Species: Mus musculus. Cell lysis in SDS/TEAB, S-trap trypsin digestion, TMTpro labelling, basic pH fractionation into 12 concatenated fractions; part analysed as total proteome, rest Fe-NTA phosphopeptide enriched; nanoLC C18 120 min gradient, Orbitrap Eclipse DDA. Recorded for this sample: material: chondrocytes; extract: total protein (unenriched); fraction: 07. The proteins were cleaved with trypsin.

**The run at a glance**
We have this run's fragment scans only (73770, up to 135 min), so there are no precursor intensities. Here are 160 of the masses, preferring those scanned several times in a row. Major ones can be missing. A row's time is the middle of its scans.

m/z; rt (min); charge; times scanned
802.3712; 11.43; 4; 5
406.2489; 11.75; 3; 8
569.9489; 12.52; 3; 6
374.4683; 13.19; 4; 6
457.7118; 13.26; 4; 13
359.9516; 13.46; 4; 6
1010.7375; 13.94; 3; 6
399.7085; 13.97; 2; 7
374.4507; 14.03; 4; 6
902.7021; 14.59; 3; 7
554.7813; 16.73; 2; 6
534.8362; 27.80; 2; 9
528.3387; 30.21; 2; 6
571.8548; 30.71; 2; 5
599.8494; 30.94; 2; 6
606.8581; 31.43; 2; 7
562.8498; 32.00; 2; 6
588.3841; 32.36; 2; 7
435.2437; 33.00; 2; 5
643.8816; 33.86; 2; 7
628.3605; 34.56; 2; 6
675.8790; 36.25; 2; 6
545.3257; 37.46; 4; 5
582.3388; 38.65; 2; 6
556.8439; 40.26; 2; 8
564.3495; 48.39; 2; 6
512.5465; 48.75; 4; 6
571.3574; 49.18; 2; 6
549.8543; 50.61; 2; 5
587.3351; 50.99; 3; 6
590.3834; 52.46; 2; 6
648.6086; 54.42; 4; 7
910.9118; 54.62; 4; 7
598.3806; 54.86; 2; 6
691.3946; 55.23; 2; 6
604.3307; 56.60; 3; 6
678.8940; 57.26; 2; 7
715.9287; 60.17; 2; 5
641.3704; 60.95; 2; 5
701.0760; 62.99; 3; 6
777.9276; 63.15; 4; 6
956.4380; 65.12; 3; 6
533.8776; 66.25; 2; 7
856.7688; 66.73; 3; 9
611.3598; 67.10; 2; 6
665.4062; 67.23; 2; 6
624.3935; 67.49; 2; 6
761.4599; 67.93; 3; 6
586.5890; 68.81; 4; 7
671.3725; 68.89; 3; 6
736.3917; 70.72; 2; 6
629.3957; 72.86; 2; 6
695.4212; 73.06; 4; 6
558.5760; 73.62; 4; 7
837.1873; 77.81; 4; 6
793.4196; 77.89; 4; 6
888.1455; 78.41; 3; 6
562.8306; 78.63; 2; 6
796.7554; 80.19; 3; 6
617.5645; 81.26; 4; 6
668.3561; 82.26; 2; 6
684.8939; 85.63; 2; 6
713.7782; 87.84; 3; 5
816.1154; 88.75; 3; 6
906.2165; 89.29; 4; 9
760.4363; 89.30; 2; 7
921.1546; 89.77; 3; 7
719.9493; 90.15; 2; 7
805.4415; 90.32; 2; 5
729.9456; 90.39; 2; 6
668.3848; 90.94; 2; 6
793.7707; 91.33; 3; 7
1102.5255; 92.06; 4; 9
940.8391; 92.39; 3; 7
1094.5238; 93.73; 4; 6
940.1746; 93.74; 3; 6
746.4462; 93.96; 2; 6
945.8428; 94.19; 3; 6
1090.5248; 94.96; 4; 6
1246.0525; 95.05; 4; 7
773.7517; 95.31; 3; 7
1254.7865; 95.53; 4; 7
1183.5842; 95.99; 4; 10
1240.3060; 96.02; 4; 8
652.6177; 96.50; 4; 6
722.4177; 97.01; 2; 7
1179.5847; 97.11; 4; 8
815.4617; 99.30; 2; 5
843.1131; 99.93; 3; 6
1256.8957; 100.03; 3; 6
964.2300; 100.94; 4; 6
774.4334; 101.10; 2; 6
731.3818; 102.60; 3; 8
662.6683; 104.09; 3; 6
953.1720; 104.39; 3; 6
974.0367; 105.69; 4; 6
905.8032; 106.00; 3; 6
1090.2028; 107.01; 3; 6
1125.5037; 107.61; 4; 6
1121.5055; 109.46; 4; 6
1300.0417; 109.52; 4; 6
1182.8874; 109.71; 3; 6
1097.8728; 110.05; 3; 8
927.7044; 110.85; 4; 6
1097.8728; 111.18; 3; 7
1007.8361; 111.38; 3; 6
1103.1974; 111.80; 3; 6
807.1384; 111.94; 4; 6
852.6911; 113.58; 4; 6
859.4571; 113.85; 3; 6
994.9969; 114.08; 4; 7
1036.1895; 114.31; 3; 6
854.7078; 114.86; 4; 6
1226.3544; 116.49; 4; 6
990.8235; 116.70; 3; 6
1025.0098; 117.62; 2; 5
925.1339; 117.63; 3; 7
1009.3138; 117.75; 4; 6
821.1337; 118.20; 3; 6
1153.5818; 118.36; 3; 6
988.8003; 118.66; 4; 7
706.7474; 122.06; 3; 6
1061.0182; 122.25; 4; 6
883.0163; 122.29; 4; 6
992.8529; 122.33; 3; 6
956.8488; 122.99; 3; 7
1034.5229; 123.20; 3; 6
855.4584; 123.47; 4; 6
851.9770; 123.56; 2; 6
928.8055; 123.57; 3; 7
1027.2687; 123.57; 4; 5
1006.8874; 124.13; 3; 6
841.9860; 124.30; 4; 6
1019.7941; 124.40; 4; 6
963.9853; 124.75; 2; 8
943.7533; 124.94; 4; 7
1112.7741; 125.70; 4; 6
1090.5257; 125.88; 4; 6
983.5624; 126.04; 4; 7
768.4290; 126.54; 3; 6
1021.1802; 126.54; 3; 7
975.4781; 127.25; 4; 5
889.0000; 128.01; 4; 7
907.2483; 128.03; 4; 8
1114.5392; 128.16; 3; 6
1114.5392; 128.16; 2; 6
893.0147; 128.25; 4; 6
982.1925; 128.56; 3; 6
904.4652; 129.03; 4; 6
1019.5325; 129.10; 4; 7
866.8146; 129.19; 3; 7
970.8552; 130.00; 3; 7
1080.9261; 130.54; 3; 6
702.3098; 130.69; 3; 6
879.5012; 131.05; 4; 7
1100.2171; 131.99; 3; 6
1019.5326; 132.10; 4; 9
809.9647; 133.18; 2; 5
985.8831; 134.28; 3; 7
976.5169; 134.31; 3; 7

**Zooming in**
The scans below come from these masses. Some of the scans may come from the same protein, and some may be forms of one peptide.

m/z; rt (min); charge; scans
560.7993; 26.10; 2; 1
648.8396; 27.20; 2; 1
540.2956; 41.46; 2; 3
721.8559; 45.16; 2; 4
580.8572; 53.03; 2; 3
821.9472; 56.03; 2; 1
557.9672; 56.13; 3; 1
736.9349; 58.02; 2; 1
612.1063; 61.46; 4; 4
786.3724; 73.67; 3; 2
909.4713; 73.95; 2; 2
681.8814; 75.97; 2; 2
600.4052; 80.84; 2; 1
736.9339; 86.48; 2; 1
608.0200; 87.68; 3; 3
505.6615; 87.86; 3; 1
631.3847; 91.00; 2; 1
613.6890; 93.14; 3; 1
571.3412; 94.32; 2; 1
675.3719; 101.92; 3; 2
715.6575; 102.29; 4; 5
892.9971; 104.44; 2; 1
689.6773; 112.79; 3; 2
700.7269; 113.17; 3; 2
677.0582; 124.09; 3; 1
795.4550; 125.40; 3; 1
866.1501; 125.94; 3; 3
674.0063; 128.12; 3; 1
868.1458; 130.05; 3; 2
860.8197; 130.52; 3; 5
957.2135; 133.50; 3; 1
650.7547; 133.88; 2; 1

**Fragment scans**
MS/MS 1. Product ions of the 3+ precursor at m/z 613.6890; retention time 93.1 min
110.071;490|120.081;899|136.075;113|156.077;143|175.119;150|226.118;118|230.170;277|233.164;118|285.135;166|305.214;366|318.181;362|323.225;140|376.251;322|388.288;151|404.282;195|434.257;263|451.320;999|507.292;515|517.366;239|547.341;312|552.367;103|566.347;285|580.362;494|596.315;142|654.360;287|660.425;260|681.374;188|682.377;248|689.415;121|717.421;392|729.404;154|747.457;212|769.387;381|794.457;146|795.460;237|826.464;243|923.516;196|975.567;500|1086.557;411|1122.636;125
Rank 1: (tmtpro)-ELLSLDFHEK(tmtpro)
How sure: 99%
Competing matches: none found
Marked peaks:
451.320	y1
580.362	y2
717.421	y3
434.257	b1
547.341	b2
660.425	b3
747.457	b4
975.567	b6
1122.636	b7
285.135	int(FH)
110.071	imm(H)
120.081	imm(F)
305.214	tag ion

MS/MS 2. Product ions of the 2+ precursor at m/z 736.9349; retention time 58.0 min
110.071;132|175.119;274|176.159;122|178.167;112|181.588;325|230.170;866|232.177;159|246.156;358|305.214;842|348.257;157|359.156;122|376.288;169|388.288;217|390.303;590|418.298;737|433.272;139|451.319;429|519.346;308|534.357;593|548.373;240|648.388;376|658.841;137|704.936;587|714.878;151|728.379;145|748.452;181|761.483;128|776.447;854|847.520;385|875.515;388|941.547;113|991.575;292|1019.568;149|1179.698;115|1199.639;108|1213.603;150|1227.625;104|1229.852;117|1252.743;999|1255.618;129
Rank 1: (tmtpro)-ITEQVM(ox)K(tmtpro)
How sure: 99%
Competing matches: none found
Marked peaks:
451.319	y1
418.298	b1
519.346	b2
648.388	b3
776.447	b4
875.515	b5
534.357	y2-CH4SO
761.483	y4-CH4SO
991.575	y6-CH4SO
390.303	a1
748.452	a4
847.520	a5
704.936	precursor-CH4SO++
359.156	int(TEQ)
305.214	tag ion

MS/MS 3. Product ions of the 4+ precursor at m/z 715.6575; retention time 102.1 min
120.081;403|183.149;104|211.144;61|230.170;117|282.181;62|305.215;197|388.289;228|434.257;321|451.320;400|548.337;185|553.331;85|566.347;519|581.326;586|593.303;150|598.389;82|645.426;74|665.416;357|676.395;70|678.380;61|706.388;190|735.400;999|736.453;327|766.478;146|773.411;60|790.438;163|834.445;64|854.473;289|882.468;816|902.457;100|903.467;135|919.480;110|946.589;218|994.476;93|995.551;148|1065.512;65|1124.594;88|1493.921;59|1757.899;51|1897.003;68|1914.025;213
Rank 1: (tmtpro)-EFPGFLENQK(tmtpro)DPLAVDK(tmtpro)
How sure: 99%
Competing matches: none found
Marked peaks:
451.320	y1
566.347	y2
665.416	y3
736.453	y4
946.589	y6
1493.921	y8
434.257	b1
581.326	b2
678.380	b3
735.400	b4
882.468	b5
995.551	b6
1124.594	b7
1914.025	b11
548.337	y2-H2O
1897.003	b11-NH3
553.331	a2
854.473	a5
183.149	int(PL-CO)
211.144	int(PL)
282.181	int(PLA)
676.395	int(QK(tmtpro)D)
790.438	int(NQK(tmtpro)D)
120.081	imm(F)
305.215	tag ion

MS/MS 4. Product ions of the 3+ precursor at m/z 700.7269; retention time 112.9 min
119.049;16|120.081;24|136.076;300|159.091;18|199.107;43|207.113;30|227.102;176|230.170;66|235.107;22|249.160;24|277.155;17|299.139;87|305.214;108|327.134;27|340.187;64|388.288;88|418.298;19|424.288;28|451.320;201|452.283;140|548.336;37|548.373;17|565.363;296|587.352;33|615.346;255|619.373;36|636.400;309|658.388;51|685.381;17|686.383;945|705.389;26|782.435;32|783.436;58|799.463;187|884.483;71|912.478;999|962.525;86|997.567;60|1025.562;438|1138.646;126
Rank 1: (tmtpro)-FYAPELLYYANK(tmtpro)
How sure: 99%
Competing matches: none found
Marked peaks:
451.320	y1
565.363	y2
636.400	y3
799.463	y4
962.525	y5
452.283	b1
615.346	b2
686.383	b3
783.436	b4
912.478	b5
1025.562	b6
1138.646	b7
548.336	y2-NH3
619.373	y3-NH3
782.435	y4-NH3
424.288	a1
587.352	a2
658.388	a3
884.483	a5
997.567	a6
199.107	int(PE-CO)
207.113	int(YA-CO)
227.102	int(PE)
235.107	int(YA)
249.160	int(LY-CO)
277.155	int(LY)
299.139	int(YY-CO)
327.134	int(YY)
340.187	int(PEL)
120.081	imm(F)
136.076	imm(Y)
305.214	tag ion

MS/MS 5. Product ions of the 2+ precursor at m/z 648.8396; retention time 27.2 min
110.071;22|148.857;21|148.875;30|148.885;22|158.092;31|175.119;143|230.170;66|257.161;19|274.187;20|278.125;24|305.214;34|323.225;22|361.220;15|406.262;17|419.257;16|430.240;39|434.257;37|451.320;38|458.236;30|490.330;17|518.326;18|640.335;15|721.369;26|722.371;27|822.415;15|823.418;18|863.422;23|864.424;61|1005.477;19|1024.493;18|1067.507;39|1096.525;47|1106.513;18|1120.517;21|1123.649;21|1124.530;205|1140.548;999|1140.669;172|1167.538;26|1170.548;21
Rank 1: (tmtpro)-ESEATNSVR
How sure: 99%
Competing matches: none found
Marked peaks:
175.119	y1
274.187	y2
361.220	y3
863.422	y8
434.257	b1
721.369	b4
822.415	b5
158.092	y1-NH3
257.161	y2-NH3
458.236	y4-NH3
1005.477	b7-H2O
406.262	a1
305.214	tag ion

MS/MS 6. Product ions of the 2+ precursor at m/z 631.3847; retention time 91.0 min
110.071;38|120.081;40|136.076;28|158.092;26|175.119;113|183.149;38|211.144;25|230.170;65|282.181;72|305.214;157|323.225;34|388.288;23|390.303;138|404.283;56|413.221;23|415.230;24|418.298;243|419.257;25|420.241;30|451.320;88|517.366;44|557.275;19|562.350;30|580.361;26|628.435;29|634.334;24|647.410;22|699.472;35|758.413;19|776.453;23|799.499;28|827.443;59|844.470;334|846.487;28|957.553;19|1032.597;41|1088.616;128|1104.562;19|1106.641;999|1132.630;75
Rank 1: (tmtpro)-IPIAMSGIR
How sure: 99%
Competing matches: none found
Marked peaks:
175.119	y1
634.334	y6
844.470	y8
418.298	b1
628.435	b3
699.472	b4
158.092	y1-NH3
415.230	y4-NH3
827.443	y8-NH3
390.303	a1
282.181	int(PIA)
413.221	int(PIAM)
557.275	int(PIAMSG)
305.214	tag ion

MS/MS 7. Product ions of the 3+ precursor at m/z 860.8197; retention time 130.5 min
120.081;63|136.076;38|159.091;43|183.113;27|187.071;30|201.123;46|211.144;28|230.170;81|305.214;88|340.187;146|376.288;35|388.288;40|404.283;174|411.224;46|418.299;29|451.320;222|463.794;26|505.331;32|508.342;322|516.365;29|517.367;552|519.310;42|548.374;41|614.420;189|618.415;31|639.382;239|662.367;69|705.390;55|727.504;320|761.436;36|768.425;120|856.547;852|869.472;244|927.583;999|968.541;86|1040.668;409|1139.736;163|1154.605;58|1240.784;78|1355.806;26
Rank 1: (tmtpro)-VLPLEALVTDAGEVTEMGK(tmtpro)
How sure: 99%
Competing matches: none found
Marked peaks:
451.320	y1
508.342	y2
639.382	y3
768.425	y4
869.472	y5
968.541	y6
1154.605	y8
404.283	b1
517.367	b2
614.420	b3
727.504	b4
856.547	b5
927.583	b6
1040.668	b7
1139.736	b8
1240.784	b9
1355.806	b10
376.288	a1
183.113	int(VT-H2O)
187.071	int(DA)
201.123	int(VT)
211.144	int(LP)
340.187	int(PLE)
411.224	int(PLEA)
305.214	tag ion

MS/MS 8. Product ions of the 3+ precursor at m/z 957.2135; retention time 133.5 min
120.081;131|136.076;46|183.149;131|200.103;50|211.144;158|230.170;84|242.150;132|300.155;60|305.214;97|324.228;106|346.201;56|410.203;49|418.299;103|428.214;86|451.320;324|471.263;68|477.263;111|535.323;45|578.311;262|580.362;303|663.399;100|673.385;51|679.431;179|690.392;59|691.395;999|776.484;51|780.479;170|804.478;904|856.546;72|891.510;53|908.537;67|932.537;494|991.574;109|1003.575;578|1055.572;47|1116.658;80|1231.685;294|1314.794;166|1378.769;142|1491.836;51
Rank 1: (tmtpro)-GDTLLQALDFLPLLM(ox)QTVEK(tmtpro)
How sure: 99%
Competing matches: none found
Marked peaks:
451.320	y1
580.362	y2
679.431	y3
780.479	y4
908.537	y5
1055.572	y6
477.263	b2
578.311	b3
691.395	b4
804.478	b5
932.537	b6
1003.575	b7
1116.658	b8
1231.685	b9
1491.836	b11
891.510	y5-NH3
991.574	y6-CH4SO
1314.794	y9-CH4SO
673.385	b4-H2O
663.399	a4
776.484	a5
183.149	int(LP-CO)
200.103	int(QA)
211.144	int(LP)
242.150	int(LQ)
300.155	int(ALD)
324.228	int(LPL)
428.214	int(QALD)
471.263	int(PLLM(ox))
120.081	imm(F)
305.214	tag ion

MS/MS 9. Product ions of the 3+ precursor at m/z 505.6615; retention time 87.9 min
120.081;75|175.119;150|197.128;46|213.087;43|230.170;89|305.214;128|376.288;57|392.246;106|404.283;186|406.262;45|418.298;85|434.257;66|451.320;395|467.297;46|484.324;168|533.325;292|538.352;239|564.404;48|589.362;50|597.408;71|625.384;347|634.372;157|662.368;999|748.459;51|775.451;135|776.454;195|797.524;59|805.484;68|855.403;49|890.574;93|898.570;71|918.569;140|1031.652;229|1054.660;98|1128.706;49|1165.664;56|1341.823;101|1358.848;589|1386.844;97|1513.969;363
Rank 1: (tmtpro)-RGVTSILPVLR
How sure: 99%
Competing matches: none found
Marked peaks:
175.119	y1
484.324	y4
597.408	y5
797.524	y7
898.570	y8
1054.660	y10
805.484	b5
918.569	b6
1031.652	b7
1128.706	b8
467.297	y4-NH3
890.574	a6
305.214	tag ion

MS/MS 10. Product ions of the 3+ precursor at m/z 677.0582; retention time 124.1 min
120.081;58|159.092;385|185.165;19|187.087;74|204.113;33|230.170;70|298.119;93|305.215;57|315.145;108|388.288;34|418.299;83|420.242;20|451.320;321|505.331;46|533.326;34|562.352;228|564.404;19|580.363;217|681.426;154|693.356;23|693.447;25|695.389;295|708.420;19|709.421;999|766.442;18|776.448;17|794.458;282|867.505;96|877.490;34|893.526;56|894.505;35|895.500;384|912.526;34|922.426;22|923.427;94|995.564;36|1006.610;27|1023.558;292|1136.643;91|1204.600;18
Rank 1: (tmtpro)-LSGFWQLVVDEK(tmtpro)
How sure: 99%
Competing matches: none found
Marked peaks:
451.320	y1
580.363	y2
695.389	y3
794.458	y4
893.526	y5
1006.610	y6
418.299	b1
505.331	b2
562.352	b3
709.421	b4
895.500	b5
1023.558	b6
1136.643	b7
776.448	y4-H2O
877.490	b5-H2O
681.426	a4
867.505	a5
995.564	a6
315.145	int(WQ)
120.081	imm(F)
159.092	imm(W)
305.215	tag ion

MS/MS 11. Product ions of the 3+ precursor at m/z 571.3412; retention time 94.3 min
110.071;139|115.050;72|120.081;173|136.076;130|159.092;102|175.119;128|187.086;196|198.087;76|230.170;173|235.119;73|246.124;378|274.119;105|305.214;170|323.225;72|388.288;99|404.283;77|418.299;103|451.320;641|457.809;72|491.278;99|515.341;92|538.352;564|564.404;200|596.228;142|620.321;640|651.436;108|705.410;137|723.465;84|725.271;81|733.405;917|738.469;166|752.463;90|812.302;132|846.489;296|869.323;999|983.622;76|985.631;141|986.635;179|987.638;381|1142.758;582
Rank 1: (tmtpro)-GEELLQSLSK(tmtpro)
How sure: 99%
Competing matches: none found
Marked peaks:
451.320	y1
538.352	y2
651.436	y3
738.469	y4
491.278	b2
620.321	b3
733.405	b4
846.489	b5
705.410	a4
305.214	tag ion

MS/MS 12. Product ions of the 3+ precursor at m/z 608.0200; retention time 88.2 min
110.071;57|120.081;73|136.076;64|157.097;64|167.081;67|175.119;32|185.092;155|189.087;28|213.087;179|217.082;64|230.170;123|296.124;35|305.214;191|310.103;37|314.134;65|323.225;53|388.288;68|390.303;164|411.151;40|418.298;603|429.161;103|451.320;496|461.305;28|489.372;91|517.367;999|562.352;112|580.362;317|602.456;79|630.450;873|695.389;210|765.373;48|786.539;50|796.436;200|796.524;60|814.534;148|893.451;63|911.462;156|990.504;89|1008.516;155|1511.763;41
Rank 1: (tmtpro)-LVLPSPDTDEK(tmtpro)
How sure: 99%
Competing matches: none found
Marked peaks:
451.320	y1
580.362	y2
695.389	y3
796.436	y4
911.462	y5
1008.516	y6
418.298	b1
517.367	b2
630.450	b3
814.534	b5
562.352	y2-H2O
893.451	y5-H2O
990.504	y6-H2O
796.524	b5-H2O
390.303	a1
489.372	a2
602.456	a3
786.539	a5
157.097	int(PS-CO)
167.081	int(PS-H2O)
185.092	int(PS)
189.087	int(DT-CO)
213.087	int(PD)
217.082	int(DT)
296.124	int(PDT-H2O)
314.134	int(PDT)
429.161	int(PDTD)
305.214	tag ion

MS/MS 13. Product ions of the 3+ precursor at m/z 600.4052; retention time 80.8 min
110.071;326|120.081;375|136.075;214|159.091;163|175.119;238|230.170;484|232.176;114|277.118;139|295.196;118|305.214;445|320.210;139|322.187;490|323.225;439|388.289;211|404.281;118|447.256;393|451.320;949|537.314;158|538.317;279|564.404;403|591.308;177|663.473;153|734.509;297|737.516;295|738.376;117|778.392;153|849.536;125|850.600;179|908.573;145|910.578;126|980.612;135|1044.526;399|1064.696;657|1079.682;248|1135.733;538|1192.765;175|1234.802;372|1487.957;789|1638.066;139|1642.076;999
Rank 1: (tmtpro)-K(tmtpro)IVDAVIK(tmtpro) via the M+1 peak
How sure: 99%
Competing matches: none found
Marked peaks:
451.320	y1
564.404	y2
663.473	y3
734.509	y4
849.536	y5
737.516	b1
850.600	b2
1064.696	b4
1135.733	b5
1234.802	b6
305.214	tag ion

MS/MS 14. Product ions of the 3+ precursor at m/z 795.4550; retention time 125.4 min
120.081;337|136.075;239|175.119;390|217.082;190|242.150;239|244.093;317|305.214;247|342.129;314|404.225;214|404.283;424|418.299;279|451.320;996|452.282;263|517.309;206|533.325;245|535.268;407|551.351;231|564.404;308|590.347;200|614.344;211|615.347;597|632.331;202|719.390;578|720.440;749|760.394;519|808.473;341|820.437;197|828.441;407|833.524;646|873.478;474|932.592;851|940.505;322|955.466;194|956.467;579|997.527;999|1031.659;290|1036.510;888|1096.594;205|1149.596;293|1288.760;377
Rank 1: (tmtpro)-VFSSSQGVEQVVLGLYIVR
How sure: 99%
Competing matches: none found
Marked peaks:
175.119	y1
720.440	y6
833.524	y7
932.592	y8
1031.659	y9
1288.760	y11
404.283	b1
551.351	b2
940.505	b6
997.527	b7
1096.594	b8
120.081	imm(F)
136.075	imm(Y)
305.214	tag ion

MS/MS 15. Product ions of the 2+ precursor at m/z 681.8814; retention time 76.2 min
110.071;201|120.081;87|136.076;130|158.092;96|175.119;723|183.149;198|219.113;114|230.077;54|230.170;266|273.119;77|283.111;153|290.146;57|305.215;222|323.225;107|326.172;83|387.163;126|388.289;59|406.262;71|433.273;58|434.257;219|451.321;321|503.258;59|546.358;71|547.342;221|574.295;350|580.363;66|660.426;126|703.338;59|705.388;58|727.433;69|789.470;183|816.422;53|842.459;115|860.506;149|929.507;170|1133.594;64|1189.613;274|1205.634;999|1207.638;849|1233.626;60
Rank 1: (tmtpro)-ELLEAVNDR
How sure: 99%
Competing matches: none found
Marked peaks:
175.119	y1
290.146	y2
503.258	y4
574.295	y5
703.338	y6
816.422	y7
929.507	y8
434.257	b1
547.342	b2
660.426	b3
789.470	b4
860.506	b5
158.092	y1-NH3
273.119	y2-NH3
387.163	y3-NH3
406.262	a1
305.215	tag ion

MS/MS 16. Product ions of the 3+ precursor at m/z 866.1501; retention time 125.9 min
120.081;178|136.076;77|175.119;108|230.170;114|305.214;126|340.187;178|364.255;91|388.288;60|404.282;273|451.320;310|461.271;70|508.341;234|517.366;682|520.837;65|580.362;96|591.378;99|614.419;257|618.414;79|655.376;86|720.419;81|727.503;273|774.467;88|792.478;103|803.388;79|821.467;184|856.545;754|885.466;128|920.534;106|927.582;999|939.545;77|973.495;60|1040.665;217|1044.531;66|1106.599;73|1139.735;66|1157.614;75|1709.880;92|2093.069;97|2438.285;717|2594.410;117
Relative to scan 7, the neutral mass is about 15.99 Da heavier. Shared peaks include scan 7's b3, b4, b5, b6, b7, b8, y1 and y2. Moved by the same mass: that scan's y3 to 655.376, y5 to 885.466.
Rank 1: (tmtpro)-VLPLEALVTDAGEVTEM(ox)GK(tmtpro)
How sure: 99%
Competing matches: none found
Marked peaks:
451.320	y1
508.341	y2
655.376	y3
885.466	y5
404.282	b1
517.366	b2
614.419	b3
727.503	b4
856.545	b5
927.582	b6
1040.665	b7
1139.735	b8
591.378	y3-CH4SO
720.419	y4-CH4SO
821.467	y5-CH4SO
920.534	y6-CH4SO
1106.599	y8-CH4SO
340.187	int(PLE)
305.214	tag ion
Looks chimeric with: (tmtpro)-ISSVTFLSDSVLAVAGDEEVVR, charge 3, m/z 866.47; its peaks: y1 175.119, b5 792.478, y7 803.388, b6 939.545, y9 973.495, y10 1044.531, y11 1157.614, y20 2093.069

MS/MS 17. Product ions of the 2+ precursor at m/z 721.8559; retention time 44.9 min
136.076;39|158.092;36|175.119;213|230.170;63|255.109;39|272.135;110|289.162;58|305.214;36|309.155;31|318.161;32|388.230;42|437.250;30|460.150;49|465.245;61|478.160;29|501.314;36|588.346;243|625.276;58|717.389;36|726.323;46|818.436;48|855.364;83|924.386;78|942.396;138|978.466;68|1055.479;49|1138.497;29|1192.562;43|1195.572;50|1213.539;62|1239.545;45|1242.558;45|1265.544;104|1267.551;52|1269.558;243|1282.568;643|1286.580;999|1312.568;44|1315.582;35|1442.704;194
Rank 1: (tmtpro)-C(cam)C(cam)TESLVNR
How sure: 99%
Competing matches: none found
Marked peaks:
175.119	y1
289.162	y2
388.230	y3
501.314	y4
588.346	y5
717.389	y6
818.436	y7
978.466	y8
465.245	b1
625.276	b2
726.323	b3
855.364	b4
942.396	b5
1055.479	b6
158.092	y1-NH3
272.135	y2-NH3
924.386	b5-H2O
437.250	a1
1442.704	precursor
478.160	int(C(cam)TES)
305.214	tag ion

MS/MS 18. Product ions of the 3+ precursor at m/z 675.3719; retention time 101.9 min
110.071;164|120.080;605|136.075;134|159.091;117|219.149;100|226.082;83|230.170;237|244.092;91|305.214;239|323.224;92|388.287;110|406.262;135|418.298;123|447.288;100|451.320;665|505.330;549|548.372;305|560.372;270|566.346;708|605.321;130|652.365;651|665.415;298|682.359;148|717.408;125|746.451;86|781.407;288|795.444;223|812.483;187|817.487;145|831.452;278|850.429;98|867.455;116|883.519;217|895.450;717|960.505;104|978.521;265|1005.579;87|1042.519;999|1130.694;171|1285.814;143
Rank 1: (tmtpro)-TVM(ox)ENFVAFVDK(tmtpro)
How sure: 99%
Competing matches: none found
Marked peaks:
451.320	y1
566.346	y2
665.415	y3
812.483	y4
883.519	y5
406.262	b1
505.330	b2
652.365	b3
781.407	b4
895.450	b5
1042.519	b6
717.408	b4-CH4SO
831.452	b5-CH4SO
978.521	b6-CH4SO
867.455	a5
226.082	int(EN-H2O)
244.092	int(EN)
120.080	imm(F)
305.214	tag ion

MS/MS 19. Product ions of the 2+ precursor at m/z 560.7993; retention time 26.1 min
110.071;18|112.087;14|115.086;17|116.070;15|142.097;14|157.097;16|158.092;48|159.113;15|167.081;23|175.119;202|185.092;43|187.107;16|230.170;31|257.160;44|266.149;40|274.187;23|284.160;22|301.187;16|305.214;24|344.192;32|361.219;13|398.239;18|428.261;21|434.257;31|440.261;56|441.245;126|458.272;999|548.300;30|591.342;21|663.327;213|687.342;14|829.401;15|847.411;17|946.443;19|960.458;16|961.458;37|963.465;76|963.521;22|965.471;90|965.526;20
Rank 1: (tmtpro)-ENDPSVR
How sure: 99%
Competing matches: none found
Marked peaks:
175.119	y1
274.187	y2
361.219	y3
458.272	y4
687.342	y6
434.257	b1
548.300	b2
663.327	b3
847.411	b5
158.092	y1-NH3
257.160	y2-NH3
344.192	y3-NH3
440.261	y4-H2O
441.245	y4-NH3
829.401	b5-H2O
157.097	int(PS-CO)
159.113	int(SV-CO)
167.081	int(PS-H2O)
185.092	int(PS)
187.107	int(SV)
266.149	int(PSV-H2O)
284.160	int(PSV)
112.087	imm(R-NH3)
305.214	tag ion

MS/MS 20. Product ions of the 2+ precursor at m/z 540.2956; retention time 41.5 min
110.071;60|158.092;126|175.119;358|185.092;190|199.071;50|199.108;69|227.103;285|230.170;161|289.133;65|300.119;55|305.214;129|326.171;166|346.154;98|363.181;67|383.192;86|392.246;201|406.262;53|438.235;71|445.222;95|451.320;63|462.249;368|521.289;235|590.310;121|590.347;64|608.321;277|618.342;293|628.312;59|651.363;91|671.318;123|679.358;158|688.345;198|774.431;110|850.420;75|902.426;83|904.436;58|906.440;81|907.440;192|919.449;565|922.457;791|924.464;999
Rank 1: (tmtpro)-SPEVGMR
How sure: 99%
Competing matches: none found
Marked peaks:
175.119	y1
363.181	y3
462.249	y4
688.345	y6
392.246	b1
618.342	b3
774.431	b5
158.092	y1-NH3
289.133	y2-NH3
346.154	y3-NH3
445.222	y4-NH3
671.318	y6-NH3
590.347	a3
326.171	int(PEV)
383.192	int(PEVG)
305.214	tag ion

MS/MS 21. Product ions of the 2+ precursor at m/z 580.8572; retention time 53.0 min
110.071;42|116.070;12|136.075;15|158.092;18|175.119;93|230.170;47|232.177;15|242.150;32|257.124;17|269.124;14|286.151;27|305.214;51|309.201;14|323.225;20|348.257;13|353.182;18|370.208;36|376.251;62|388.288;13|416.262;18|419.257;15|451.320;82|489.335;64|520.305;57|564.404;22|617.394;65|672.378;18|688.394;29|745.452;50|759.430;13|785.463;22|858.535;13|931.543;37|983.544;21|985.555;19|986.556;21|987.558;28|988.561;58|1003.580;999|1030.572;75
Rank 1: (tmtpro)-ALQQLQR
How sure: 99%
Competing matches: none found
Marked peaks:
175.119	y1
416.262	y3
672.378	y5
785.463	y6
376.251	b1
489.335	b2
617.394	b3
745.452	b4
858.535	b5
158.092	y1-NH3
286.151	y2-NH3
348.257	a1
370.208	int(LQQ)
305.214	tag ion

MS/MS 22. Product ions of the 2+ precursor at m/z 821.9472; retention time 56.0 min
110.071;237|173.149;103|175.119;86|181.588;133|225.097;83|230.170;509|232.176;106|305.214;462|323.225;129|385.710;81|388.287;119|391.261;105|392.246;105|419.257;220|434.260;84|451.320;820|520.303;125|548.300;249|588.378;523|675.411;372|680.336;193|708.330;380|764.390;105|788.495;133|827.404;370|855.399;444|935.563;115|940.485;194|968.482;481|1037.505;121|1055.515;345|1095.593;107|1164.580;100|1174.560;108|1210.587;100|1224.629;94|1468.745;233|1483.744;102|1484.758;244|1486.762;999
Rank 1: (tmtpro)-NEC(cam)FLSHK(tmtpro)
How sure: 99%
Competing matches: none found
Marked peaks:
451.320	y1
588.378	y2
675.411	y3
788.495	y4
935.563	y5
1095.593	y6
1224.629	y7
419.257	b1
548.300	b2
708.330	b3
855.399	b4
968.482	b5
1055.515	b6
1037.505	b6-H2O
1174.560	b7-H2O
391.261	a1
520.303	a2
680.336	a3
827.404	a4
940.485	a5
225.097	int(SH)
110.071	imm(H)
305.214	tag ion

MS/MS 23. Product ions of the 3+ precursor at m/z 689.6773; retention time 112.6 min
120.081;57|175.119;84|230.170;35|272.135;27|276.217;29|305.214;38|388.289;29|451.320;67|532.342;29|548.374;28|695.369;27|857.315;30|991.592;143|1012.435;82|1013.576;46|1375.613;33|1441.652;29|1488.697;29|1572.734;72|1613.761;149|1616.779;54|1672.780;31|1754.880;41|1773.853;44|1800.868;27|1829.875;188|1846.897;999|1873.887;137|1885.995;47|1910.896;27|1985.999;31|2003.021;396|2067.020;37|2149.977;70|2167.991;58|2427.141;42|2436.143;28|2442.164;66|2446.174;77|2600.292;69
Rank 1: (tmtpro)-M(ox)PC(cam)TEDYLSLILNR with a sodium ion in place of a proton (+21.982 Da) (unlocalised)
How sure: 35%
Competing matches: none found
Marked peaks:
175.119	y1
991.592	y8
272.135	y2-NH3
1012.435	b6-CH4SO
1375.613	b9-CH4SO
1488.697	b10-CH4SO
2067.020	precursor
305.214	tag ion

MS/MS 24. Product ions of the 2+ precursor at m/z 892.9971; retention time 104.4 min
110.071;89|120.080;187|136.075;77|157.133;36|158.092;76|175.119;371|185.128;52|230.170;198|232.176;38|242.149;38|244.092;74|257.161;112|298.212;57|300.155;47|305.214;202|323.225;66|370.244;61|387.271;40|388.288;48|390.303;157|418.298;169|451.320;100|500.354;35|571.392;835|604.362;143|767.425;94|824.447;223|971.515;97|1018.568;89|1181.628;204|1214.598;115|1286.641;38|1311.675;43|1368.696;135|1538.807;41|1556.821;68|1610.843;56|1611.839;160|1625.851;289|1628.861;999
Rank 1: (tmtpro)-LGEYGFQN(deam)ALIVR
How sure: 98%
Competing matches: none found
Marked peaks:
175.119	y1
387.271	y3
500.354	y4
571.392	y5
1018.568	y9
1181.628	y10
418.298	b1
604.362	b3
767.425	b4
824.447	b5
971.515	b6
1214.598	b8
158.092	y1-NH3
257.161	y2-NH3
370.244	y3-NH3
390.303	a1
157.133	int(AL-CO)
185.128	int(AL)
244.092	int(QN(deam))
298.212	int(ALI)
300.155	int(N(deam)AL)
120.080	imm(F)
136.075	imm(Y)
305.214	tag ion

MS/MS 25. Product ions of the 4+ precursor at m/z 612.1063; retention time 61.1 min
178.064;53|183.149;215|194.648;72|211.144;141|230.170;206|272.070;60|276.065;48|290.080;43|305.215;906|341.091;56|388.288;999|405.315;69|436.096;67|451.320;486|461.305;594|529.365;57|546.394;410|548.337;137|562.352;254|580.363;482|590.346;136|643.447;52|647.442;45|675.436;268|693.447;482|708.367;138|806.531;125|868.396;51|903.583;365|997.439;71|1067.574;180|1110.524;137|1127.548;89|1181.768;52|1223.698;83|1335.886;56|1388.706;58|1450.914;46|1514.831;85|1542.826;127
Rank 1: LK(tmtpro)EC(cam)C(cam)DK(tmtpro)PLLEK(tmtpro)
How sure: 99%
Competing matches: none found
Marked peaks:
451.320	y1
580.363	y2
693.447	y3
806.531	y4
903.583	y5
1335.886	y6
1450.914	y7
546.394	b2
675.436	b3
1110.524	b6
1542.826	b7
562.352	y2-H2O
529.365	b2-NH3
647.442	a3
1514.831	a7
183.149	int(PL-CO)
211.144	int(PL)
272.070	int(EC(cam)-H2O)
276.065	int(C(cam)D)
290.080	int(EC(cam))
436.096	int(C(cam)C(cam)D)
548.337	int(DK(tmtpro))
643.447	int(K(tmtpro)PL)
708.367	int(C(cam)DK(tmtpro))
868.396	int(C(cam)C(cam)DK(tmtpro))
305.215	tag ion

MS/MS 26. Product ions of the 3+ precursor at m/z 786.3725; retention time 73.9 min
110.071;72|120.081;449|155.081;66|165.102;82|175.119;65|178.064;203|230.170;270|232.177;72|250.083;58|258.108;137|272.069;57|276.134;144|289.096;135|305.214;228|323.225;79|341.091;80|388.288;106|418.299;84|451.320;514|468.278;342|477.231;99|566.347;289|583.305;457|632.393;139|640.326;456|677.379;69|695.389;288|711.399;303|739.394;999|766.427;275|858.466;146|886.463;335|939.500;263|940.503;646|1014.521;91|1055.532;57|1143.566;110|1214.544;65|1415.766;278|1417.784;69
Rank 1: (tmtpro)-YN(deam)GVFQEC(cam)C(cam)QAEDK(tmtpro)
How sure: 99%
Competing matches: none found
Marked peaks:
451.320	y1
566.347	y2
695.389	y3
766.427	y4
1214.544	y7
468.278	b1
583.305	b2
640.326	b3
739.394	b4
886.463	b5
1014.521	b6
1143.566	b7
677.379	y3-H2O
711.399	a4
858.466	a5
258.108	int(QE)
276.134	int(FQ)
289.096	int(C(cam)Q)
120.081	imm(F)
305.214	tag ion

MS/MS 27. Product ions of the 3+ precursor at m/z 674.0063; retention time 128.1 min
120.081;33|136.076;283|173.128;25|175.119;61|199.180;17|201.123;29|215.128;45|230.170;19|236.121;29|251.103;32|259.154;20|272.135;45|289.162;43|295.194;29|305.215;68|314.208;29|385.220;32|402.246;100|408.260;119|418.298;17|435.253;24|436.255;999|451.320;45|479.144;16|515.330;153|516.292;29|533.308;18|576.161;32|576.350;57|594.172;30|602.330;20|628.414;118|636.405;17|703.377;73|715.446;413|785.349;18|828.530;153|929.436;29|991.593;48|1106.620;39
Rank 1: (tmtpro)-MPC(triox)TEDYLSLILNR
How sure: 85%
Competing matches: none found
Marked peaks:
175.119	y1
289.162	y2
402.246	y3
515.330	y4
628.414	y5
715.446	y6
828.530	y7
991.593	y8
1106.620	y9
436.255	b1
533.308	b2
785.349	b4
272.135	y2-NH3
385.220	y3-NH3
408.260	a1
173.128	int(LS-CO)
201.123	int(LS)
314.208	int(LSL)
479.144	int(PC(triox)TE)
594.172	int(PC(triox)TED)
136.076	imm(Y)
305.215	tag ion

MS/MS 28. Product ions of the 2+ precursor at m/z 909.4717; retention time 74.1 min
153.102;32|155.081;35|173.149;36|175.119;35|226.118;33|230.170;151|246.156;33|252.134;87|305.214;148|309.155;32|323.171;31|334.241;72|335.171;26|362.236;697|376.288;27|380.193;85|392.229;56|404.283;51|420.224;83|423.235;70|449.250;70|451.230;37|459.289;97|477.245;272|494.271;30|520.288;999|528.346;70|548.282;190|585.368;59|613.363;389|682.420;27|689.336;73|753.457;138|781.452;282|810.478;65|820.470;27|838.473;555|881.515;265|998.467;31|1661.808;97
Rank 1: (tmtpro)-VISESPPDQWEAR
How sure: 90%
Competing matches: none found
Marked peaks:
175.119	y1
246.156	y2
689.336	y5
998.467	y8
404.283	b1
820.470	b5
376.288	a1
305.214	tag ion

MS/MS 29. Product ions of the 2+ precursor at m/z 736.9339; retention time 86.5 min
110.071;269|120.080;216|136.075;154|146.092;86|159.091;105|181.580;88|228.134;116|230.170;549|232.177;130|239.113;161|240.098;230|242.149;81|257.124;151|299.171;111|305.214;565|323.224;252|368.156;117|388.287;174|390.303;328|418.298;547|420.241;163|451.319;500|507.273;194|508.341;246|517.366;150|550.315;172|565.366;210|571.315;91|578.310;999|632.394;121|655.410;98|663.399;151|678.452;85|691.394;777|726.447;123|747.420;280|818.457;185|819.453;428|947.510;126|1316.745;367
Rank 1: (tmtpro)-LVDDAFGK(tmtpro)
How sure: 99%
Competing matches: none found
Marked peaks:
451.319	y1
508.341	y2
655.410	y3
726.447	y4
418.298	b1
517.366	b2
632.394	b3
747.420	b4
818.457	b5
947.510	b6-H2O
390.303	a1
120.080	imm(F)
305.214	tag ion

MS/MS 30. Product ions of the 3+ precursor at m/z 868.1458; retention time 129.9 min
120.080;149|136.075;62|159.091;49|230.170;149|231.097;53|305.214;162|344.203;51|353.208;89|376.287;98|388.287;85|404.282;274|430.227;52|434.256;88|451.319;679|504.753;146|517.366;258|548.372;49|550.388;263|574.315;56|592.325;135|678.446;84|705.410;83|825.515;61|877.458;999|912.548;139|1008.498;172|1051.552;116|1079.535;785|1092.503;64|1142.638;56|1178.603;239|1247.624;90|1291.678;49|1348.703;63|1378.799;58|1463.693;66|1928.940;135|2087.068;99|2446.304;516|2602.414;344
Rank 1: (tmtpro)-VLPLEALVTDAGEVTEMGK(tmtpro) with a sodium ion in place of a proton (+21.982 Da) (unlocalised)
How sure: 40%
Competing matches: none found
Marked peaks:
451.319	y1
1247.624	y9
1463.693	y11
404.282	b1
517.366	b2
376.287	a1
2602.414	precursor
305.214	tag ion

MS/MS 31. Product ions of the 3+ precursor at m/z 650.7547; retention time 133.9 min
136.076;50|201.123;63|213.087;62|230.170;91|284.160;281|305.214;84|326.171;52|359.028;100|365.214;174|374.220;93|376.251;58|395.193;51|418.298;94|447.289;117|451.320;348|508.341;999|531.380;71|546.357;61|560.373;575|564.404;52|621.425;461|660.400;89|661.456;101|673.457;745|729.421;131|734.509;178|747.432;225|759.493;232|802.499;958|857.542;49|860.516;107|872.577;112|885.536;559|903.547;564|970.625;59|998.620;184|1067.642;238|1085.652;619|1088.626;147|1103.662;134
Rank 1: (tmtpro)-AALLETLSLLLGK(tmtpro)
How sure: 99%
Competing matches: none found
Marked peaks:
451.320	y1
508.341	y2
621.425	y3
734.509	y4
376.251	b1
447.289	b2
560.373	b3
673.457	b4
802.499	b5
903.547	b6
1103.662	b8
885.536	b6-H2O
998.620	b7-H2O
1085.652	b8-H2O
201.123	int(LS)
305.214	tag ion

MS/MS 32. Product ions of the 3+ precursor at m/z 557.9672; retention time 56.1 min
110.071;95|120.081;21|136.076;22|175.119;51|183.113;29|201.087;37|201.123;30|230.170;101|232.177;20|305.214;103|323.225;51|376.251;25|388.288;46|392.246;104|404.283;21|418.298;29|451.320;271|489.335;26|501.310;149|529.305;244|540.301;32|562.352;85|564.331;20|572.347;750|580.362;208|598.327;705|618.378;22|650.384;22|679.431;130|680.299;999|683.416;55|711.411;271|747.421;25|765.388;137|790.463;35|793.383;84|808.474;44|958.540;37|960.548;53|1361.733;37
Rank 1: (tmtpro)-SHC(triox)IAEVEK(tmtpro)
How sure: 90%
Competing matches: none found
Marked peaks:
451.320	y1
580.362	y2
679.431	y3
808.474	y4
392.246	b1
529.305	b2
680.299	b3
793.383	b4
562.352	y2-H2O
790.463	y4-H2O
501.310	a2
765.388	a4
201.087	int(AE)
110.071	imm(H)
305.214	tag ion

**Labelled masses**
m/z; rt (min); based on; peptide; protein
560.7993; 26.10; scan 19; (tmtpro)-ENDPSVR; Ints4
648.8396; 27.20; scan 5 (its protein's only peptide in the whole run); (tmtpro)-ESEATNSVR; Trpm7 (rests on one peptide)
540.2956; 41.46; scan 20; (tmtpro)-SPEVGMR; Gcn1
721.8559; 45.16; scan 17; (tmtpro)-C(cam)C(cam)TESLVNR; ALB of Bos taurus, a contaminant
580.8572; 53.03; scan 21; (tmtpro)-ALQQLQR; Gpx7
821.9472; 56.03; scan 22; (tmtpro)-NEC(cam)FLSHK(tmtpro); ALB of Bos taurus, a contaminant
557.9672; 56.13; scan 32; (tmtpro)-SHC(triox)IAEVEK(tmtpro); ALB of Bos taurus, a contaminant
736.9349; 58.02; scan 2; (tmtpro)-ITEQVM(ox)K(tmtpro); Gpx7
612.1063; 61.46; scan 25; LK(tmtpro)EC(cam)C(cam)DK(tmtpro)PLLEK(tmtpro); ALB of Bos taurus, a contaminant
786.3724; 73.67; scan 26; (tmtpro)-YN(deam)GVFQEC(cam)C(cam)QAEDK(tmtpro); ALB of Bos taurus, a contaminant
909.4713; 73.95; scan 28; (tmtpro)-VISESPPDQWEAR; Gcn1
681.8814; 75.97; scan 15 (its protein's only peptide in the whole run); (tmtpro)-ELLEAVNDR; Pml (rests on one peptide)
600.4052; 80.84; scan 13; (tmtpro)-K(tmtpro)IVDAVIK(tmtpro) via the M+1 peak; Smarca4
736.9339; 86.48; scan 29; (tmtpro)-LVDDAFGK(tmtpro); Ints4
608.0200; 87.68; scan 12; (tmtpro)-LVLPSPDTDEK(tmtpro); Gcn1
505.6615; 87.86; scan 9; (tmtpro)-RGVTSILPVLR; Gcn1
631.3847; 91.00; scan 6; (tmtpro)-IPIAMSGIR; Gcn1
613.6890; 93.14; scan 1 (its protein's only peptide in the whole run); (tmtpro)-ELLSLDFHEK(tmtpro); Ogfod1 (rests on one peptide)
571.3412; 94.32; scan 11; (tmtpro)-GEELLQSLSK(tmtpro); Gcn1
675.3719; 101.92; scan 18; (tmtpro)-TVM(ox)ENFVAFVDK(tmtpro); ALB of Bos taurus, a contaminant
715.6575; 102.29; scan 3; (tmtpro)-EFPGFLENQK(tmtpro)DPLAVDK(tmtpro); S100a10
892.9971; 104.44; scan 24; (tmtpro)-LGEYGFQN(deam)ALIVR; ALB of Bos taurus, a contaminant
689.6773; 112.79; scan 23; (tmtpro)-M(ox)PC(cam)TEDYLSLILNR with a sodium ion in place of a proton (+21.982 Da) (unlocalised) (only a guess); ALB of Bos taurus, a contaminant, if the peptide is right
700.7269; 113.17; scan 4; (tmtpro)-FYAPELLYYANK(tmtpro); ALB of Bos taurus, a contaminant
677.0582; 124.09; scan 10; (tmtpro)-LSGFWQLVVDEK(tmtpro); Gcn1
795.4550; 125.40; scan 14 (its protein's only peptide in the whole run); (tmtpro)-VFSSSQGVEQVVLGLYIVR; Lsm8 (rests on one peptide)
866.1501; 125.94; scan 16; (tmtpro)-VLPLEALVTDAGEVTEM(ox)GK(tmtpro); Gcn1
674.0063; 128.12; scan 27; (tmtpro)-MPC(triox)TEDYLSLILNR; ALB of Bos taurus, a contaminant
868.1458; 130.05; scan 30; (tmtpro)-VLPLEALVTDAGEVTEMGK(tmtpro) + a sodium ion in place of a proton (+21.982 Da) (site open) (only a guess); Gcn1, if the peptide is right
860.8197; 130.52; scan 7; (tmtpro)-VLPLEALVTDAGEVTEMGK(tmtpro); Gcn1
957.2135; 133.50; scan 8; (tmtpro)-GDTLLQALDFLPLLM(ox)QTVEK(tmtpro); Gcn1
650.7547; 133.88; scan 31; (tmtpro)-AALLETLSLLLGK(tmtpro); Gcn1

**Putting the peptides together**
- Scans 2 and 21: 2 peptides of Glutathione peroxidase 7 (Gpx7, Q99LJ6). These scans cover residues 65-71 and 171-177 of its 186 residues.
- Scans 4, 17, 18, 22, 24, 25, 26, 27 and 32: 9 peptides of Albumin (ALB, P02769, Bos taurus), a common contaminant. These scans cover residues 123-130, 172-197, 298-318, 421-433, 469-482, 499-507 and 569-580 of its 607 residues. Scan 23 may belong here too.
- Scans 6, 7, 8, 9, 10, 11, 12, 16, 20, 28 and 31: 10 peptides of Stalled ribosome sensor GCN1 (Gcn1, E9PVA8). These scans cover residues 456-475, 510-521, 617-635, 1111-1121, 1222-1234, 2162-2168, 2259-2269, 2324-2336, 2522-2530 and 2625-2634 of its 2671 residues. Scan 30 may belong here too.
- Scans 19 and 29: 2 peptides of Integrator complex subunit 4 (Ints4, Q8CIM8). These scans cover residues 84-90 and 280-287 of its 964 residues.